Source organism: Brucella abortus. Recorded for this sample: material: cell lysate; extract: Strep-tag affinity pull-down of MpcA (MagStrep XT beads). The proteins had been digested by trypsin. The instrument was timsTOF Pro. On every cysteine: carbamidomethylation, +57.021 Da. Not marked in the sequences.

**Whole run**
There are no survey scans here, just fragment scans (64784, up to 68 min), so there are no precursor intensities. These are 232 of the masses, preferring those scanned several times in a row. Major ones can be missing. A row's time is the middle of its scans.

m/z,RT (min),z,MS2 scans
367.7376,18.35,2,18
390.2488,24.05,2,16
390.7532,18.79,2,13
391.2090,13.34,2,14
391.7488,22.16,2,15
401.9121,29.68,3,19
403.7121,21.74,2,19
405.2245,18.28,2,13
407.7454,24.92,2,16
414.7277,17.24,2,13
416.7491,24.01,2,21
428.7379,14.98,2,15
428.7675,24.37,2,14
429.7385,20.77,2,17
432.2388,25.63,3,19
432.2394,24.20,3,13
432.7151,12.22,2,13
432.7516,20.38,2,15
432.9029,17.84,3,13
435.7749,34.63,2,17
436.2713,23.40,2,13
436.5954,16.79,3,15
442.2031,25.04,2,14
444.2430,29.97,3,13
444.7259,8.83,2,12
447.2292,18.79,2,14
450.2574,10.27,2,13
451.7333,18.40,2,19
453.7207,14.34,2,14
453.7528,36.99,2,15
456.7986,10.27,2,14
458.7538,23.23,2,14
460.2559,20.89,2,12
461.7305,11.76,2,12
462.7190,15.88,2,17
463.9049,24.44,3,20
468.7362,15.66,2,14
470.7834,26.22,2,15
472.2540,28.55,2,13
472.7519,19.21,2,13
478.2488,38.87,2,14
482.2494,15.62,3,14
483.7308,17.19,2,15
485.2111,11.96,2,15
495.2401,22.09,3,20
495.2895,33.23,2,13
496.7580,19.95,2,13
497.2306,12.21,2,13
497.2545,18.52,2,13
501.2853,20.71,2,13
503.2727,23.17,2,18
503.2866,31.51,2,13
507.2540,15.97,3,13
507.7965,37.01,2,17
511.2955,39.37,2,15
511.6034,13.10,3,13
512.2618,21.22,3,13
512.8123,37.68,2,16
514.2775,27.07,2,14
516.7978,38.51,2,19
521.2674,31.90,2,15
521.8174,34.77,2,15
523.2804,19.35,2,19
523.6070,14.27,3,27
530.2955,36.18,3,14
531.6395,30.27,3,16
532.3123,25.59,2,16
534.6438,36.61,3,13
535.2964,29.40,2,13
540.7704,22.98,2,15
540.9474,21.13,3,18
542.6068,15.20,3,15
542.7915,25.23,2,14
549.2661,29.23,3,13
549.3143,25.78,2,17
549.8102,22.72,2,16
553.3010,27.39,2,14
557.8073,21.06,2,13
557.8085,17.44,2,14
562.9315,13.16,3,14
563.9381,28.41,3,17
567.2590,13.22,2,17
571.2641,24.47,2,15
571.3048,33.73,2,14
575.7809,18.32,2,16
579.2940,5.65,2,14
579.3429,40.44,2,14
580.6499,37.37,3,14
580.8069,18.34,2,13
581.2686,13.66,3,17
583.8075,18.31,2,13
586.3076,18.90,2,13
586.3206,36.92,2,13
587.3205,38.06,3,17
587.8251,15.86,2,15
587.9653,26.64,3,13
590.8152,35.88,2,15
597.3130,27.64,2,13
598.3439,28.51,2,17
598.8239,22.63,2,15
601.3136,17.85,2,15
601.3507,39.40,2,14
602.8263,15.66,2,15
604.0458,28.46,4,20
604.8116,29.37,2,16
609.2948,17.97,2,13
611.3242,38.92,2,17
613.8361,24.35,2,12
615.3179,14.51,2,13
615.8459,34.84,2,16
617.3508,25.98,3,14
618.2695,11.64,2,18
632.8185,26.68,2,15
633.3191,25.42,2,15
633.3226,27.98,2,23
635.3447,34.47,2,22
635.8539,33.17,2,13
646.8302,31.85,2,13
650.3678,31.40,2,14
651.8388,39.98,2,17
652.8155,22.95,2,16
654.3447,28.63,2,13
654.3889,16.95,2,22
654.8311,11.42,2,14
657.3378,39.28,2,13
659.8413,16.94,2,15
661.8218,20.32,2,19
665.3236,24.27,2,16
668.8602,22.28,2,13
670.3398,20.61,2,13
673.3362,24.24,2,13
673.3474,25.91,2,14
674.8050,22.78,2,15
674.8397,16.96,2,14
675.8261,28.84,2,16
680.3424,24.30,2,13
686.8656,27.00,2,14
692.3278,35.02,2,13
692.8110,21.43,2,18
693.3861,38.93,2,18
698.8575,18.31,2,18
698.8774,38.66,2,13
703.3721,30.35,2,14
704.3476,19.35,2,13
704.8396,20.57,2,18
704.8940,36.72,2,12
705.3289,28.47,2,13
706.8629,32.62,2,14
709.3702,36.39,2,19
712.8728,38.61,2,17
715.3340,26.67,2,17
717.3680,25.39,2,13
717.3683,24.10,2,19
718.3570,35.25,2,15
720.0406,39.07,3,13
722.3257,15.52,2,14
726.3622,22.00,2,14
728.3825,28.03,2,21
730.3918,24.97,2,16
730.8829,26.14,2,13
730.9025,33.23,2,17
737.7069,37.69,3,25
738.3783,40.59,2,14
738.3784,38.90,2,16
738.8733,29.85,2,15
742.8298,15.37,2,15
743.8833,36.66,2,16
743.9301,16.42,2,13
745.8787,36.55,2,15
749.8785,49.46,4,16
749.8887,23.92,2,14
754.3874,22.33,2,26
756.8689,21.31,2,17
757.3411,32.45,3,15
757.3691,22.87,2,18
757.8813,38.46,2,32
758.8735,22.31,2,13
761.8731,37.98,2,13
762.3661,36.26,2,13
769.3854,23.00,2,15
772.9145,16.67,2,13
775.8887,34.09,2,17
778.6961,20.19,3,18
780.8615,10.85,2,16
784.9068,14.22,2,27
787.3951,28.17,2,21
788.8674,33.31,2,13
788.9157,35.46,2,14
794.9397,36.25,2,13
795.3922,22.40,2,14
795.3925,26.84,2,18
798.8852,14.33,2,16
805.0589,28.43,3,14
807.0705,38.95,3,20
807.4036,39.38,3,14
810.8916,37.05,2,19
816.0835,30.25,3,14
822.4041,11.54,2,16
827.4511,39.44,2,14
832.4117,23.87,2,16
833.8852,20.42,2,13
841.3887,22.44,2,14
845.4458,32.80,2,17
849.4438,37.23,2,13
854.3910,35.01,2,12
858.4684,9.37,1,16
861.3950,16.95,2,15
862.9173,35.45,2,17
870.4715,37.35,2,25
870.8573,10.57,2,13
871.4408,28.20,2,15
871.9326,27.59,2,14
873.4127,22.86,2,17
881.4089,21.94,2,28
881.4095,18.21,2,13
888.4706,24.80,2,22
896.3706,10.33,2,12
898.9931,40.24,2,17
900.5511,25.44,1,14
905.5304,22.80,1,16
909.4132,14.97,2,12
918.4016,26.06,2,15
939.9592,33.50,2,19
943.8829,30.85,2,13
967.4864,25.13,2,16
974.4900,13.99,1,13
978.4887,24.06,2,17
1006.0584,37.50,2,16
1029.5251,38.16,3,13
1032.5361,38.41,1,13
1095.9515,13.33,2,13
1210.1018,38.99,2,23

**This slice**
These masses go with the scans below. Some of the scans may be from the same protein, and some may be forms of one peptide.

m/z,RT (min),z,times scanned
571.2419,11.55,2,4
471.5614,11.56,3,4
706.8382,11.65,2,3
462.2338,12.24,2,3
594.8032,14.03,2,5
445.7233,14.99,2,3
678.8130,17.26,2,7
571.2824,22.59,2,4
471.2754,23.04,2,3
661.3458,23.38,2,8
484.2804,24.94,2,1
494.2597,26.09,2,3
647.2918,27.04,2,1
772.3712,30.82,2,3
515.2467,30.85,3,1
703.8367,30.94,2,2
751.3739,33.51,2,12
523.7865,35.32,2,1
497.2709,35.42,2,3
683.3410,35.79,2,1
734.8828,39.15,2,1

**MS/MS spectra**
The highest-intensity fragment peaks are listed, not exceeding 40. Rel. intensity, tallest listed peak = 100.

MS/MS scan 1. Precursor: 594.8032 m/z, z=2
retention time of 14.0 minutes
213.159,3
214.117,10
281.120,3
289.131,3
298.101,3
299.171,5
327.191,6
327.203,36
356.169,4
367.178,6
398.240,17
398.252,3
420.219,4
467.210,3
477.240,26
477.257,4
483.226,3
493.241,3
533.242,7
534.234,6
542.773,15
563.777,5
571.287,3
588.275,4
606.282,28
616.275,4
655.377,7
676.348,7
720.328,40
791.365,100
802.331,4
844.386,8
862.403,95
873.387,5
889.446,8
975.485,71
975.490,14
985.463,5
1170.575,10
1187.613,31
Shortlist:
#1 NVLAANEGSTGR 99%
Protein: Atz/Trz family protein (BruAb2_0305, Q579E6)
Interpreted peaks:
213.159 → internal VL
214.117 → b2+
327.203 → b3+
398.240 → b4+
420.219 → y4+
477.240 → y5+
588.275 → y6-H2O+
606.282 → y6+
720.328 → y7+
791.365 → y8+
844.386 → y9-H2O+
862.403 → y9+
975.485 → y10+
Likely also present: GQIIKDPCEK (2+, m/z 594.31): b3+ 299.171, y4+ 533.242, b6+ 655.377, y7+ 889.446

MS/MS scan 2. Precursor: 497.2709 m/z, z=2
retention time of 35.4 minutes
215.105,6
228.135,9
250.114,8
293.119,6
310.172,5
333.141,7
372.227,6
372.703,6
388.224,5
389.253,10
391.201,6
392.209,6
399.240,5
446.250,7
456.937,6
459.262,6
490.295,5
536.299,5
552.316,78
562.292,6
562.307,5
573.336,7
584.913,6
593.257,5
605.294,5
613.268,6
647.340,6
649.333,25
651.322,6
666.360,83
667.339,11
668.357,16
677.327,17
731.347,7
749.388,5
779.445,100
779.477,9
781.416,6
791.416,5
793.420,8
Shortlist:
#1 DVLNYITR 99%
Protein: CBS domain protein (BruAb1_2130, Q57AA8)
Interpreted peaks:
215.105 → b2+
228.135 → internal LN
372.227 → y3-NH3+
389.253 → y3+
391.201 → internal LNY
552.316 → y4+
605.294 → b5+
649.333 → y5-NH3+
666.360 → y5+
779.445 → y6+

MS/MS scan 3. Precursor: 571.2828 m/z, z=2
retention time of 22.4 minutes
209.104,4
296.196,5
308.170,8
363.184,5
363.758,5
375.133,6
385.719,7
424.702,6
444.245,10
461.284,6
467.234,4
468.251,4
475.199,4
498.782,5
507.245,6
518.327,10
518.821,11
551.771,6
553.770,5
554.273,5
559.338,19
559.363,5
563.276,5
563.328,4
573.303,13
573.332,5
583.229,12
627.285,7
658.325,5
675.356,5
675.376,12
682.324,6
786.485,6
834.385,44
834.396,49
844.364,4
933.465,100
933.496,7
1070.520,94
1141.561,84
Shortlist:
#1 AHVCDVWVR 99%
Protein: Atz/Trz family protein (BruAb2_0305, Q579E6)
Interpreted peaks:
209.104 → b2+
308.170 → b3+
375.133 → internal VCD
467.234 → y7++
559.338 → y4+
583.229 → b5+
834.396 → y6+
933.465 → y7+
1070.520 → y8+
1141.561 → precursor+

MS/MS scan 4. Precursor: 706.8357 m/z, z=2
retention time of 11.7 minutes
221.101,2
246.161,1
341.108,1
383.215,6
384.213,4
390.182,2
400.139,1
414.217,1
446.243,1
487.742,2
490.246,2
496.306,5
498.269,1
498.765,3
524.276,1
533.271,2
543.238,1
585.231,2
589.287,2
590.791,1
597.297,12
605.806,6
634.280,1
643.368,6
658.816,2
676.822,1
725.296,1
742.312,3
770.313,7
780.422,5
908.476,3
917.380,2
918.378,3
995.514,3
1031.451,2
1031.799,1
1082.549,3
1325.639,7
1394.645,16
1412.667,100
Shortlist:
#1 SDQSSQHFIHAR 99%
Protein: Atz/Trz family protein (BruAb2_0305, Q579E6)
Interpreted peaks:
246.161 → y2+
383.215 → y3+
400.139 → b4-H2O+
496.306 → y4+
498.269 → y8++
533.271 → y9-NH3++
597.297 → y10-NH3++
605.806 → y10++
643.368 → y5+
742.312 → a7+
770.313 → b7+
780.422 → y6+
908.476 → y7+
917.380 → b8+
995.514 → y8+
1082.549 → y9+
1325.639 → y11+
1412.667 → precursor+

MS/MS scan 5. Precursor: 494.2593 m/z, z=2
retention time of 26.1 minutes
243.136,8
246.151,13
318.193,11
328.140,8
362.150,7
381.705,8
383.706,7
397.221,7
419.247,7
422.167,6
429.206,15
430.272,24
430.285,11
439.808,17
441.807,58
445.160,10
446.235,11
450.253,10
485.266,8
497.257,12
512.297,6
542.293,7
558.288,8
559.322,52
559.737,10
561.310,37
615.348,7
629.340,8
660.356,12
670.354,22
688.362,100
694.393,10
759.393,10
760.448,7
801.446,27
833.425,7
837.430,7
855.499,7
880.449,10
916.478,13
Shortlist:
#1 ADLEELAAR 99%
Protein: CBS domain protein (BruAb1_2130, Q57AA8)
Interpreted peaks:
243.136 → internal LE
246.151 → y2+
429.206 → b4+
430.272 → y4+
542.293 → y5-NH3+
559.322 → y5+
670.354 → y6-H2O+
688.362 → y6+
801.446 → y7+
916.478 → y8+

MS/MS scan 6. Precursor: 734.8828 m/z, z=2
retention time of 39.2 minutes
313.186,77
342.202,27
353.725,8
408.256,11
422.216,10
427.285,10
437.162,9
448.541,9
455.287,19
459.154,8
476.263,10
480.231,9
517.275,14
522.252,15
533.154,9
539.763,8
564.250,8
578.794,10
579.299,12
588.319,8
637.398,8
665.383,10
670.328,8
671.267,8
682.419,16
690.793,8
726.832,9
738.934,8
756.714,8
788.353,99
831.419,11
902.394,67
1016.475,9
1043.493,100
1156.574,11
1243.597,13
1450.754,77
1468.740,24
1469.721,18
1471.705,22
Shortlist:
#1 QALLPDGWAENVR 90%
Protein: Atz/Trz family protein (BruAb2_0305, Q579E6)
Interpreted peaks:
313.186 → b3+
408.256 → b4-H2O+
517.275 → y4+
522.252 → y9++
578.794 → y10++
579.299 → y10++ isotope
588.319 → y5+
831.419 → y7+
1043.493 → y9+
1156.574 → y10+
Likely also present: LIDLLNPENESGR (2+, m/z 735.38): b3+ 342.202, b4+ 455.287, b6+ 682.419, y7+ 788.353, y8+ 902.394, y11+ 1243.597

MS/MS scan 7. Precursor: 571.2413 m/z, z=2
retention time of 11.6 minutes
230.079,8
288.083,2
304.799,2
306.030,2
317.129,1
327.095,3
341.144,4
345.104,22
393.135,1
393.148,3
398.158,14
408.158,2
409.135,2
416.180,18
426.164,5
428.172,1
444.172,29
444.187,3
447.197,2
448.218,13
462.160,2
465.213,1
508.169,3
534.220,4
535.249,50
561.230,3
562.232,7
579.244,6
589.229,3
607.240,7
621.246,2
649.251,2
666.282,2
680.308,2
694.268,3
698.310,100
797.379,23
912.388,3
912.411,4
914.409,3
Shortlist:
#1 GGDDVYSGTDR 99%
Protein: Porin Omp2b (omp2b, Q44619) (or a close relative)
Interpreted peaks:
230.079 → b3+
288.083 → internal GDD
327.095 → b4-H2O+
341.144 → y6-NH3++
345.104 → b4+
416.180 → a5+
426.164 → b5-H2O+
444.172 → b5+
448.218 → y4+
534.220 → y10-NH3++
535.249 → y5+
562.232 → precursor-H2O++
579.244 → a6+
589.229 → b6-H2O+
607.240 → b6+
680.308 → y6-H2O+
694.268 → b7+
698.310 → y6+
797.379 → y7+
912.411 → y8+

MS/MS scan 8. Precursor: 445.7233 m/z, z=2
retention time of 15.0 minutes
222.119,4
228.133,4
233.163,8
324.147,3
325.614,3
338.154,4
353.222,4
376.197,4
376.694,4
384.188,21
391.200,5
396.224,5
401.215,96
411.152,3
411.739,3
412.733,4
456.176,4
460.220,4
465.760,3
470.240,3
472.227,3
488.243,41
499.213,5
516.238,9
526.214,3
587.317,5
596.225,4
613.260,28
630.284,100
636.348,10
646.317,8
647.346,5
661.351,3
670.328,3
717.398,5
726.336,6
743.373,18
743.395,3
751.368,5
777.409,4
Shortlist:
#1 FINDPER 98%
Protein: Atz/Trz family protein (BruAb2_0305, Q579E6)
Interpreted peaks:
228.133 → internal IN
233.163 → a2+
384.188 → y3-NH3+
401.215 → y3+
456.176 → internal NDPE
472.227 → b4-H2O+
499.213 → y4-NH3+
516.238 → y4+
613.260 → y5-NH3+
630.284 → y5+
726.336 → y6-NH3+
743.373 → y6+
Likely also present: HIQKEDVPSER (3+, m/z 446.56): y4+ 488.243, y5+ 587.317, b5+ 636.348, b6+ 751.368

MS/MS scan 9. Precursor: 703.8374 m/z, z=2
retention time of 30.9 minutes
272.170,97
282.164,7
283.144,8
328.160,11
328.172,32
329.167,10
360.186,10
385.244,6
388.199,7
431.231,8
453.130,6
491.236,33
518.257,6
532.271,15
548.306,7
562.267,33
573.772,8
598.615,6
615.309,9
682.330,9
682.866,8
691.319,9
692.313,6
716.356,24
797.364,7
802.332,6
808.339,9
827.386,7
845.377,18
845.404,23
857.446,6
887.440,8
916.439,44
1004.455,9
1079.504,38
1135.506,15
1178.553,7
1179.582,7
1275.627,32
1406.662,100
Shortlist:
#1 MPVYAETLDDPR 99%
Protein: CBS domain protein (BruAb1_2130, Q57AA8)
Interpreted peaks:
272.170 → y2+
328.172 → b3+
431.231 → internal PVYA
491.236 → b4+
562.267 → b5+
615.309 → y5+
691.319 → b6+
716.356 → y6+
827.386 → y7-H2O+
845.404 → y7+
887.440 → b8-H2O+
916.439 → y8+
1079.504 → y9+
1135.506 → b10+
1178.553 → y10+
1275.627 → y11+
1406.662 → precursor+

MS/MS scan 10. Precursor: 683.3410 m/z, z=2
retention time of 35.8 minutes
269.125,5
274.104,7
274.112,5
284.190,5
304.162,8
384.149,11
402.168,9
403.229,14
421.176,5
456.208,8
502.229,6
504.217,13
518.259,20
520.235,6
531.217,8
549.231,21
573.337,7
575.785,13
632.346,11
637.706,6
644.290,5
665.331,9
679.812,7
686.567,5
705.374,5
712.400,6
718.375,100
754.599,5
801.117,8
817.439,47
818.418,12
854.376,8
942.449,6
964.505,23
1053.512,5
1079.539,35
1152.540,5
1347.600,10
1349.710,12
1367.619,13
Shortlist:
#1 GASADFVSLDVER 99%
Protein: Atz/Trz family protein (BruAb2_0305, Q579E6)
Interpreted peaks:
269.125 → b4-H2O+
274.104 → internal SAD
304.162 → y2+
384.149 → b5-H2O+
402.168 → b5+
403.229 → y3+
421.176 → internal SADF
518.259 → y4+
531.217 → b6-H2O+
549.231 → b6+
575.785 → y10++
718.375 → y6+
817.439 → y7+
964.505 → y8+
1079.539 → y9+

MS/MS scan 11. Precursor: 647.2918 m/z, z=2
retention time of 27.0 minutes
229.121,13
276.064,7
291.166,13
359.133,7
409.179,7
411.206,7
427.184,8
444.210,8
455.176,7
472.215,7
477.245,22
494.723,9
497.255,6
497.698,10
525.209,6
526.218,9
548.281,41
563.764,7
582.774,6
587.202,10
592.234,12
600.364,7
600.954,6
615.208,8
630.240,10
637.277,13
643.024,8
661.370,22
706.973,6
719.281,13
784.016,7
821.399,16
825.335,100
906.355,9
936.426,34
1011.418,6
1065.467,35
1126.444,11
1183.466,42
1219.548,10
Shortlist:
#1 EVEDCIAWSGK 99%
Protein: Atz/Trz family protein (BruAb2_0305, Q579E6)
Interpreted peaks:
229.121 → b2+
291.166 → y3+
411.206 → y7++
455.176 → b4-H2O+
477.245 → y4+
548.281 → y5+
582.774 → y10++
615.208 → b5-H2O+
661.370 → y6+
821.399 → y7+
936.426 → y8+
1065.467 → y9+

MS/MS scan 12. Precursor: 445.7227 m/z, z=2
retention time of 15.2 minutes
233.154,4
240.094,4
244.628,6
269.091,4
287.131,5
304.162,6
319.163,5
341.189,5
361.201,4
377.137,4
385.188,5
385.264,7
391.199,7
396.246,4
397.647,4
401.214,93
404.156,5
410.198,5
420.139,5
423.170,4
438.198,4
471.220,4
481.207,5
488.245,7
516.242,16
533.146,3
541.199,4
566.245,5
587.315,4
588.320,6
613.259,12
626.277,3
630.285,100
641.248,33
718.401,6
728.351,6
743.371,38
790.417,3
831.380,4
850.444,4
Same precursor as scan 8 and at about the same time. Shared peaks include that scan's y3+, y4+, y5+ and y6+.
Shortlist:
#1 FINDPER 99%
Protein: Atz/Trz family protein (BruAb2_0305, Q579E6)
Interpreted peaks:
304.162 → y2+
401.214 → y3+
516.242 → y4+
613.259 → y5-NH3+
630.285 → y5+
743.371 → y6+
Likely also present: HIQKEDVPSER (3+, m/z 446.57): y4+ 488.245, y5+ 587.315, y7+ 831.380, b7+ 850.444

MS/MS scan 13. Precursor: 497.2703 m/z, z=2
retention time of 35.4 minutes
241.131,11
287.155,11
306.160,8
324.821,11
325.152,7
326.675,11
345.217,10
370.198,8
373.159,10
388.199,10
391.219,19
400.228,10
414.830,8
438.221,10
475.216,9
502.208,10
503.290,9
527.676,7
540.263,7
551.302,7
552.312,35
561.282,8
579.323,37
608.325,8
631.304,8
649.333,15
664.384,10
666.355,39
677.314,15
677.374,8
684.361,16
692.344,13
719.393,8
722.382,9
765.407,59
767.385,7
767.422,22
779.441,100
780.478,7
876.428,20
Same precursor as scan 2 and at about the same time. Recurring here: scan 2's y4+, y5+ and y6+.
Shortlist:
#1 DVLNYITR 90%
Protein: CBS domain protein (BruAb1_2130, Q57AA8)
Interpreted peaks:
552.312 → y4+
649.333 → y5-NH3+
666.355 → y5+
779.441 → y6+

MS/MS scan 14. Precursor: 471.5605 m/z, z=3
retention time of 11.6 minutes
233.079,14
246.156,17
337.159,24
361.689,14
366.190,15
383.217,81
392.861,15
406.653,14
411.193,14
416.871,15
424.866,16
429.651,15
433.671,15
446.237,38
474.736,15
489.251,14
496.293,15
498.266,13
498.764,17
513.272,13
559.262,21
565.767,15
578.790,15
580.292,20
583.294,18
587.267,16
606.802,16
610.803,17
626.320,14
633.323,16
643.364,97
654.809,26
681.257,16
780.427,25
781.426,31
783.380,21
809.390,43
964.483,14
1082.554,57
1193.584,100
Same neutral mass as scan 4, in a different charge state and at about the same time. Recurring here: that scan's y2+, y3+, y5+, y6+, y8++ and y9+.
Shortlist:
#1 SDQSSQHFIHAR 99%
Protein: Atz/Trz family protein (BruAb2_0305, Q579E6)
Interpreted peaks:
246.156 → y2+
366.190 → y3-NH3+
383.217 → y3+
446.237 → y7-NH3++
489.251 → y8-H2O++
496.293 → y4+
498.266 → y8++
643.364 → y5+
654.809 → y11-NH3++
780.427 → y6+
1082.554 → y9+
1193.584 → y10-NH3+

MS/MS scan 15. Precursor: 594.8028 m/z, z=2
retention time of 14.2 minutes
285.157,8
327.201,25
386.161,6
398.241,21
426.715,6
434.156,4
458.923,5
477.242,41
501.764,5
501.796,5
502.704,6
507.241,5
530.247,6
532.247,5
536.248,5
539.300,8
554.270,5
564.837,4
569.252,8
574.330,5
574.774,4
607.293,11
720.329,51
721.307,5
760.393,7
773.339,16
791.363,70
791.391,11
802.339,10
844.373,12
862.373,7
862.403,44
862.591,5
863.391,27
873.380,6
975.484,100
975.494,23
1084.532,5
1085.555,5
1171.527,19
The same precursor as scan 1 and at about the same time. Shared peaks include that scan's b3+, b4+, y5+, y7+, y8+, y9+ and y10+.
Shortlist:
#1 NVLAANEGSTGR 90%
Protein: Atz/Trz family protein (BruAb2_0305, Q579E6)
Interpreted peaks:
327.201 → b3+
398.241 → b4+
477.242 → y5+
720.329 → y7+
791.363 → y8+
862.403 → y9+
975.484 → y10+

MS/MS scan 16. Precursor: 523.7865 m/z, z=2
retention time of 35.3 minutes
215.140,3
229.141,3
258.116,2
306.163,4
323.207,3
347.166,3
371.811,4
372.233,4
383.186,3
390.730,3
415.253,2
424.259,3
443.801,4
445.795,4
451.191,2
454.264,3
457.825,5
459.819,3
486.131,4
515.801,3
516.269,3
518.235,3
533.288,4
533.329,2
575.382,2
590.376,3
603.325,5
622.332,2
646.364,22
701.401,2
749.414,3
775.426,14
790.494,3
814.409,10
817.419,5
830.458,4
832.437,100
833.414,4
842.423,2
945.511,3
Shortlist:
#1 TIGELNLMR 99%
Protein: CBS domain protein (BruAb1_2130, Q57AA8)
Interpreted peaks:
215.140 → b2+
306.163 → y2+
383.186 → b4-H2O+
516.269 → y4-NH3+
533.288 → y4+
646.364 → y5+
775.426 → y6+
814.409 → y7-H2O+
832.437 → y7+
945.511 → y8+

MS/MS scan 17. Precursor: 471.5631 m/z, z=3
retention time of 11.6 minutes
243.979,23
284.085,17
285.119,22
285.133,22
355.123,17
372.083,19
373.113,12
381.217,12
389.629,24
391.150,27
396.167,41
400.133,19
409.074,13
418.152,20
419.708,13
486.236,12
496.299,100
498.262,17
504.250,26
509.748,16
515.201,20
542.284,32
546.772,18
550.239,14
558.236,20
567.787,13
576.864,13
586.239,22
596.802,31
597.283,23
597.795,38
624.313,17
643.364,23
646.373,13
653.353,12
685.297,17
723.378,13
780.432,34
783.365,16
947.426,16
Same precursor as scan 14 and at about the same time. Shared peaks include scan 14's y4+, y5+, y6+ and y8++.
Shortlist:
#1 SDQSSQHFIHAR 90%
Protein: Atz/Trz family protein (BruAb2_0305, Q579E6)
Interpreted peaks:
418.152 → b4+
496.299 → y4+
498.262 → y8++
596.802 → y10-H2O++
597.283 → y10-NH3++
643.364 → y5+
780.432 → y6+

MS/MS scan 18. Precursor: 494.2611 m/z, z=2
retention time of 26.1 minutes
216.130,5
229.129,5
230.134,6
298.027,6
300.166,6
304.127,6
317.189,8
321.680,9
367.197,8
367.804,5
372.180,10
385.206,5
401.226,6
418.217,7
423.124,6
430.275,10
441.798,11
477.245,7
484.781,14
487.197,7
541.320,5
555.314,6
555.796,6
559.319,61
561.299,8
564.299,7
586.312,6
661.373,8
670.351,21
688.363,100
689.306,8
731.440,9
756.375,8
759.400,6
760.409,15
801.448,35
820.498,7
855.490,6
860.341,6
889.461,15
The same precursor as scan 5 and at about the same time. Shared peaks include scan 5's y4+, y5+, y6+ and y7+.
Shortlist:
#1 ADLEELAAR 99%
Protein: CBS domain protein (BruAb1_2130, Q57AA8)
Interpreted peaks:
229.129 → y2-NH3+
300.166 → y3-NH3+
317.189 → y3+
385.206 → internal ELAA
401.226 → y7++
430.275 → y4+
559.319 → y5+
670.351 → y6-H2O+
688.363 → y6+
801.448 → y7+

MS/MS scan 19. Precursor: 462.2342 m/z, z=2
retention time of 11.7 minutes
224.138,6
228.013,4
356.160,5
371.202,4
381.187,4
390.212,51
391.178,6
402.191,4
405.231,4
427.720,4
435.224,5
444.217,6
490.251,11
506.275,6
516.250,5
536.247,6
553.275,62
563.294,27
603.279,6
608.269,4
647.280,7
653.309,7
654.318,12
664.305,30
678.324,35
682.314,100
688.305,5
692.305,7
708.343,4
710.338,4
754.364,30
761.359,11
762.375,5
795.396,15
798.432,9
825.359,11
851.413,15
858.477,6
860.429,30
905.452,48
Shortlist:
#1 QLEYSQR 95%
Protein: Atz/Trz family protein (BruAb2_0305, Q579E6)
Interpreted peaks:
224.138 → b2-H2O+
390.212 → y3+
516.250 → b4-H2O+
536.247 → y4-NH3+
553.275 → y4+
603.279 → b5-H2O+
664.305 → y5-H2O+
682.314 → y5+
795.396 → y6+
Likely also present: VM(+15.99)DGTMVR (2+, m/z 462.72): y3+ 405.231, y4+ 506.275, y5+ 563.294, y6+ 678.324, y7+ 825.359

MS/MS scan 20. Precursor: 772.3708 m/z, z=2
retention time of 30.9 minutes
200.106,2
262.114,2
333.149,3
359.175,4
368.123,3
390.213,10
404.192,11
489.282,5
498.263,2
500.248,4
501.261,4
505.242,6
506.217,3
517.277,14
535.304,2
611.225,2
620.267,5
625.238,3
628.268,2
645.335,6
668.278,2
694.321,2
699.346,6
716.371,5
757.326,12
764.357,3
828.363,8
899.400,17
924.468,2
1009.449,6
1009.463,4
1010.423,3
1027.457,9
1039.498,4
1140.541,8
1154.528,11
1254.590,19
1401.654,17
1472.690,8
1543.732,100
Shortlist:
#1 AAFNLQAAHDDWGK 99%
Protein: Porin Omp2b (omp2b, Q44619)
Interpreted peaks:
368.123 → internal HDD
390.213 → y3+
404.192 → b4+
489.282 → a5+
500.248 → b5-NH3+
505.242 → y4+
517.277 → b5+
620.267 → y5+
645.335 → b6+
699.346 → b7-NH3+
716.371 → b7+
757.326 → y6+
828.363 → y7+
899.400 → y8+
924.468 → b9+
1009.449 → y9-H2O+
1010.423 → y9-NH3+
1027.457 → y9+
1039.498 → b10+
1140.541 → y10+
1154.528 → b11+
1254.590 → y11+
1401.654 → y12+
1472.690 → y13+
1543.732 → precursor+

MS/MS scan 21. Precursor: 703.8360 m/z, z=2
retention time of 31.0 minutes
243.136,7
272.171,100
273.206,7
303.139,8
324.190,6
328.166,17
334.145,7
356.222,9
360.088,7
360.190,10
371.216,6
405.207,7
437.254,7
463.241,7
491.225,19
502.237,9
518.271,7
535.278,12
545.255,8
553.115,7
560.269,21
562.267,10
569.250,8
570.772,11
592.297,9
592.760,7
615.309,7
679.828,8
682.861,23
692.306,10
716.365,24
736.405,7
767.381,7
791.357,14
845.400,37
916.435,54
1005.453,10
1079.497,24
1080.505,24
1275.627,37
The same precursor as scan 9 and at about the same time. Recurring here: that scan's b5+, y2+, y5+, y6+, y7+, y8+, y9+ and y11+.
Shortlist:
#1 MPVYAETLDDPR 99%
Protein: CBS domain protein (BruAb1_2130, Q57AA8)
Interpreted peaks:
272.171 → y2+
328.166 → b3+
360.190 → internal PVY
491.225 → b4+
560.269 → internal PVYAE
562.267 → b5+
615.309 → y5+
716.365 → y6+
845.400 → y7+
916.435 → y8+
1079.497 → y9+
1080.505 → y9+ isotope
1275.627 → y11+

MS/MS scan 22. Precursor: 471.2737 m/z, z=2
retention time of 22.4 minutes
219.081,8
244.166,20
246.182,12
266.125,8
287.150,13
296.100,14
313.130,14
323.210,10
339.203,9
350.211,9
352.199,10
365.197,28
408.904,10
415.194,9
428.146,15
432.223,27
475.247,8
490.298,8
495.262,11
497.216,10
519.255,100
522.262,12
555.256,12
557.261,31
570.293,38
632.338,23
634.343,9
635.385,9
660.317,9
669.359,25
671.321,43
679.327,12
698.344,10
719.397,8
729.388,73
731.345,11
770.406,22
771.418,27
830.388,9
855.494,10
Shortlist:
#1 IVPLSAADR 99%
Protein: CBS domain protein (BruAb1_2130, Q57AA8)
Interpreted peaks:
365.197 → y7++
415.194 → y4-NH3+
432.223 → y4+
519.255 → y5+
632.338 → y6+
729.388 → y7+

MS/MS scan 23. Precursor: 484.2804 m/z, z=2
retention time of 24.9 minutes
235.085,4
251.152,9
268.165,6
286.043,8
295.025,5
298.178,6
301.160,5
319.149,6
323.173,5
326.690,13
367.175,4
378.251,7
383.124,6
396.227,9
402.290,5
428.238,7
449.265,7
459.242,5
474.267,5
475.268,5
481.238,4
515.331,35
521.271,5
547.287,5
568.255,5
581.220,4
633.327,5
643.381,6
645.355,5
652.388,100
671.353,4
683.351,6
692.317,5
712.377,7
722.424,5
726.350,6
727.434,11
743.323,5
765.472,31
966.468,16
Shortlist:
#1 AMLHNILR 90%
Protein: CBS domain protein (BruAb1_2130, Q57AA8)
Interpreted peaks:
251.152 → internal LH
475.268 → precursor-H2O++
515.331 → y4+
652.388 → y5+
765.472 → y6+

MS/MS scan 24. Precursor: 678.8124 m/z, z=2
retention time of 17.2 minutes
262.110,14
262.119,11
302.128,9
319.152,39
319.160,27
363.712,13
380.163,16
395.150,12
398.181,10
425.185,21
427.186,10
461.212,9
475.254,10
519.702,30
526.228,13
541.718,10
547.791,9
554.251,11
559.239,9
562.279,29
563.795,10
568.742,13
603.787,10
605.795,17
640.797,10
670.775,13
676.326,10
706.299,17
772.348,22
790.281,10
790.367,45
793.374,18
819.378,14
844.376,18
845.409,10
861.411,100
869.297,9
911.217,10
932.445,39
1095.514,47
Shortlist:
#1 FNYAANNSGVDGK 99%
Protein: Porin Omp2b (omp2b, Q44619)
Interpreted peaks:
262.119 → b2+
319.160 → y3+
425.185 → b3+
475.254 → y5+
562.279 → y6+
676.326 → y7+
772.348 → y8-H2O+
790.367 → y8+
844.376 → y9-NH3+
861.411 → y9+
932.445 → y10+
1095.514 → y11+

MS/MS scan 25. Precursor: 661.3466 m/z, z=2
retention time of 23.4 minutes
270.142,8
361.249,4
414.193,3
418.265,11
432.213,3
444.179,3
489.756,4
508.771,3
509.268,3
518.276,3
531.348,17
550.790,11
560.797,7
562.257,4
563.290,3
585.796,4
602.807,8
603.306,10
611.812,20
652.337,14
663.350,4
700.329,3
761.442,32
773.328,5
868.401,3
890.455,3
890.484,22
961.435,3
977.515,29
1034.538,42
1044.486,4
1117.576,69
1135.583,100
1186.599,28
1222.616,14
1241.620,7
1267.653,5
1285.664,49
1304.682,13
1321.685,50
Shortlist:
#1 VSTGSETELGTLK 99%
Protein: Porin Omp2b (omp2b, Q44619)
Interpreted peaks:
270.142 → b3-H2O+
361.249 → y3+
418.265 → y4+
432.213 → b5+
508.771 → y10-H2O++
509.268 → y10-H2O++ isotope
531.348 → y5+
602.807 → y12-H2O++
603.306 → y12-H2O++ isotope
611.812 → y12++
652.337 → precursor-H2O++
761.442 → y7+
773.328 → b8-H2O+
890.484 → y8+
977.515 → y9+
1034.538 → y10+
1044.486 → b11-H2O+
1117.576 → y11-H2O+
1135.583 → y11+
1222.616 → y12+
1321.685 → precursor+

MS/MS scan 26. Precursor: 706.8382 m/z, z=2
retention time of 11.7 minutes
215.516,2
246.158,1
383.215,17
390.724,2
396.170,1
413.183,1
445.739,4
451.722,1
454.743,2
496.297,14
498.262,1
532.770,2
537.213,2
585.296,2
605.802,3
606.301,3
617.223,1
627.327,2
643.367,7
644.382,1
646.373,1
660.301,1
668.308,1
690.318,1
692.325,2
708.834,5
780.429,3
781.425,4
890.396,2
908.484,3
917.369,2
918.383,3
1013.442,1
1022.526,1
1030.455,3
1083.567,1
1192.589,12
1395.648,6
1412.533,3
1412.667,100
The same neutral mass as scan 14, in a different charge state and at about the same time. Recurring here: scan 14's y2+, y3+, y4+, y5+, y6+ and y8++.
Shortlist:
#1 SDQSSQHFIHAR 99%
Protein: Atz/Trz family protein (BruAb2_0305, Q579E6)
Interpreted peaks:
246.158 → y2+
383.215 → y3+
390.724 → y6++
454.743 → y7++
496.297 → y4+
498.262 → y8++
532.770 → y9-H2O++
605.802 → y10++
606.301 → y10++ isotope
643.367 → y5+
780.429 → y6+
908.484 → y7+
917.369 → b8+
1013.442 → b9-NH3+
1030.455 → b9+
1192.589 → y10-H2O+
1412.667 → precursor+

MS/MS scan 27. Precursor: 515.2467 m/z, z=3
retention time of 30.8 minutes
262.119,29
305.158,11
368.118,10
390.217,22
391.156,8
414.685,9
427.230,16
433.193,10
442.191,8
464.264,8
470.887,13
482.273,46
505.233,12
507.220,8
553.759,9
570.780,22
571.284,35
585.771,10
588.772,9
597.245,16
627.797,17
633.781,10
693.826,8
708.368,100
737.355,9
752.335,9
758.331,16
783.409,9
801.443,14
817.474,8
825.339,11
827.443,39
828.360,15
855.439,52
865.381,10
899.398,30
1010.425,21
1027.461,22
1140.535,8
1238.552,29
Same neutral mass as scan 20, in a different charge state and at about the same time. The peaks in common include scan 20's y3+, y4+, y7+, y8+, y9+ and y10+.
Shortlist:
#1 AAFNLQAAHDDWGK 99%
Protein: Porin Omp2b (omp2b, Q44619)
Interpreted peaks:
368.118 → internal HDD
390.217 → y3+
414.685 → y7++
427.230 → internal NLQA
505.233 → y4+
570.780 → y10++
627.797 → y11++
828.360 → y7+
899.398 → y8+
1010.425 → y9-NH3+
1027.461 → y9+
1140.535 → y10+

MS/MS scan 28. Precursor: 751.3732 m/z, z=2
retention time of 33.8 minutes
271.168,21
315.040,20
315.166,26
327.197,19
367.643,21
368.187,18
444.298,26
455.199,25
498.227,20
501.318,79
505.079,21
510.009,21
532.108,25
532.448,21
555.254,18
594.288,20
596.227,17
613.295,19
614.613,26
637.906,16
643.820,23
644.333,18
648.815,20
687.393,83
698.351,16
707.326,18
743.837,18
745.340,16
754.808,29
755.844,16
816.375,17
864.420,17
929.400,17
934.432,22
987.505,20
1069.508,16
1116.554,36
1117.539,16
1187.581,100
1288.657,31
Shortlist:
#1 NTVAEDNAWGGIVR 99%
Protein: Porin Omp2b (omp2b, Q44619)
Interpreted peaks:
315.166 → b3+
368.187 → b4-H2O+
444.298 → y4+
498.227 → b5-NH3+
501.318 → y5+
594.288 → y11++
643.820 → y12++
687.393 → y6+
987.505 → y9+
1116.554 → y10+
1187.581 → y11+

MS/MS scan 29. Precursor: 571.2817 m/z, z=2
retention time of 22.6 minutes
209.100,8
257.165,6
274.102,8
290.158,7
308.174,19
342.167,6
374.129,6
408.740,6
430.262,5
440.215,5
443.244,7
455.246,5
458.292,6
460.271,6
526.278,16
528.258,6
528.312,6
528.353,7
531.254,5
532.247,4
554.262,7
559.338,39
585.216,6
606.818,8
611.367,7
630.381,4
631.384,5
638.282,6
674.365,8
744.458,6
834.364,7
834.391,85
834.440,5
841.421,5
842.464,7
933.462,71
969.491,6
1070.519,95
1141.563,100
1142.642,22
The same precursor as scan 3 and at about the same time. The peaks in common include that scan's b2+, b3+, y4+, y6+, y7+ and y8+.
Shortlist:
#1 AHVCDVWVR 99%
Protein: Atz/Trz family protein (BruAb2_0305, Q579E6)
Interpreted peaks:
209.100 → b2+
257.165 → y2-NH3+
290.158 → b3-H2O+
308.174 → b3+
443.244 → y3-NH3+
460.271 → y3+
559.338 → y4+
674.365 → y5+
834.391 → y6+
933.462 → y7+
1070.519 → y8+
1141.563 → precursor+

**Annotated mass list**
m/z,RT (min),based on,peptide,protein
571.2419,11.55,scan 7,GGDDVYSGTDR,omp2b (or a close relative)
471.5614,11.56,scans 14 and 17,SDQSSQHFIHAR,Atz/Trz family protein (Q579E6)
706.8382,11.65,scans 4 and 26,SDQSSQHFIHAR,Atz/Trz family protein (Q579E6)
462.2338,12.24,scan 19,QLEYSQR,Atz/Trz family protein (Q579E6)
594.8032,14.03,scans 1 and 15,NVLAANEGSTGR,Atz/Trz family protein (Q579E6)
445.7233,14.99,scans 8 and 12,FINDPER,Atz/Trz family protein (Q579E6)
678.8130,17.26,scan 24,FNYAANNSGVDGK,omp2b
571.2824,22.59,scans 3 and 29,AHVCDVWVR,Atz/Trz family protein (Q579E6)
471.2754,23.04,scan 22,IVPLSAADR,CBS domain protein (Q57AA8)
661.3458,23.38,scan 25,VSTGSETELGTLK,omp2b
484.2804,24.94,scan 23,AMLHNILR,CBS domain protein (Q57AA8)
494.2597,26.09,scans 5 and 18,ADLEELAAR,CBS domain protein (Q57AA8)
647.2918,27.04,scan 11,EVEDCIAWSGK,Atz/Trz family protein (Q579E6)
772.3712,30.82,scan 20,AAFNLQAAHDDWGK,omp2b
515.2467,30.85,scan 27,AAFNLQAAHDDWGK,omp2b
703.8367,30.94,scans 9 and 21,MPVYAETLDDPR,CBS domain protein (Q57AA8)
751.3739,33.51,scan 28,NTVAEDNAWGGIVR,omp2b
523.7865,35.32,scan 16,TIGELNLMR,CBS domain protein (Q57AA8)
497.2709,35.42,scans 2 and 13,DVLNYITR,CBS domain protein (Q57AA8)
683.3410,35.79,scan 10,GASADFVSLDVER,Atz/Trz family protein (Q579E6)
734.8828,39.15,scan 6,QALLPDGWAENVR,Atz/Trz family protein (Q579E6)

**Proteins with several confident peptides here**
- Scans 1, 3, 4, 6, 8, 10, 11, 12, 14, 15, 17, 19, 26 and 29: 8 peptides of Atz/Trz family protein (BruAb2_0305, Q579E6). These scans cover residues 2-26, 181-187, 244-254, 338-344, 351-362, 386-398 and 417-425 of its 454 residues.
- Scans 2, 5, 9, 13, 16, 18, 21, 22 and 23: 6 peptides of CBS domain protein (BruAb1_2130, Q57AA8). These scans cover residues 48-55, 95-106, 113-120, 153-161, 238-246 and 304-312 of its 342 residues.
- Scans 7, 20, 24, 25, 27 and 28: 5 peptides of Porin Omp2b (omp2b, Q44619). These scans cover residues 69-79, 92-104, 111-123, 299-312 and 344-357 of its 362 residues. 1 of the peptides could also come from a close relative.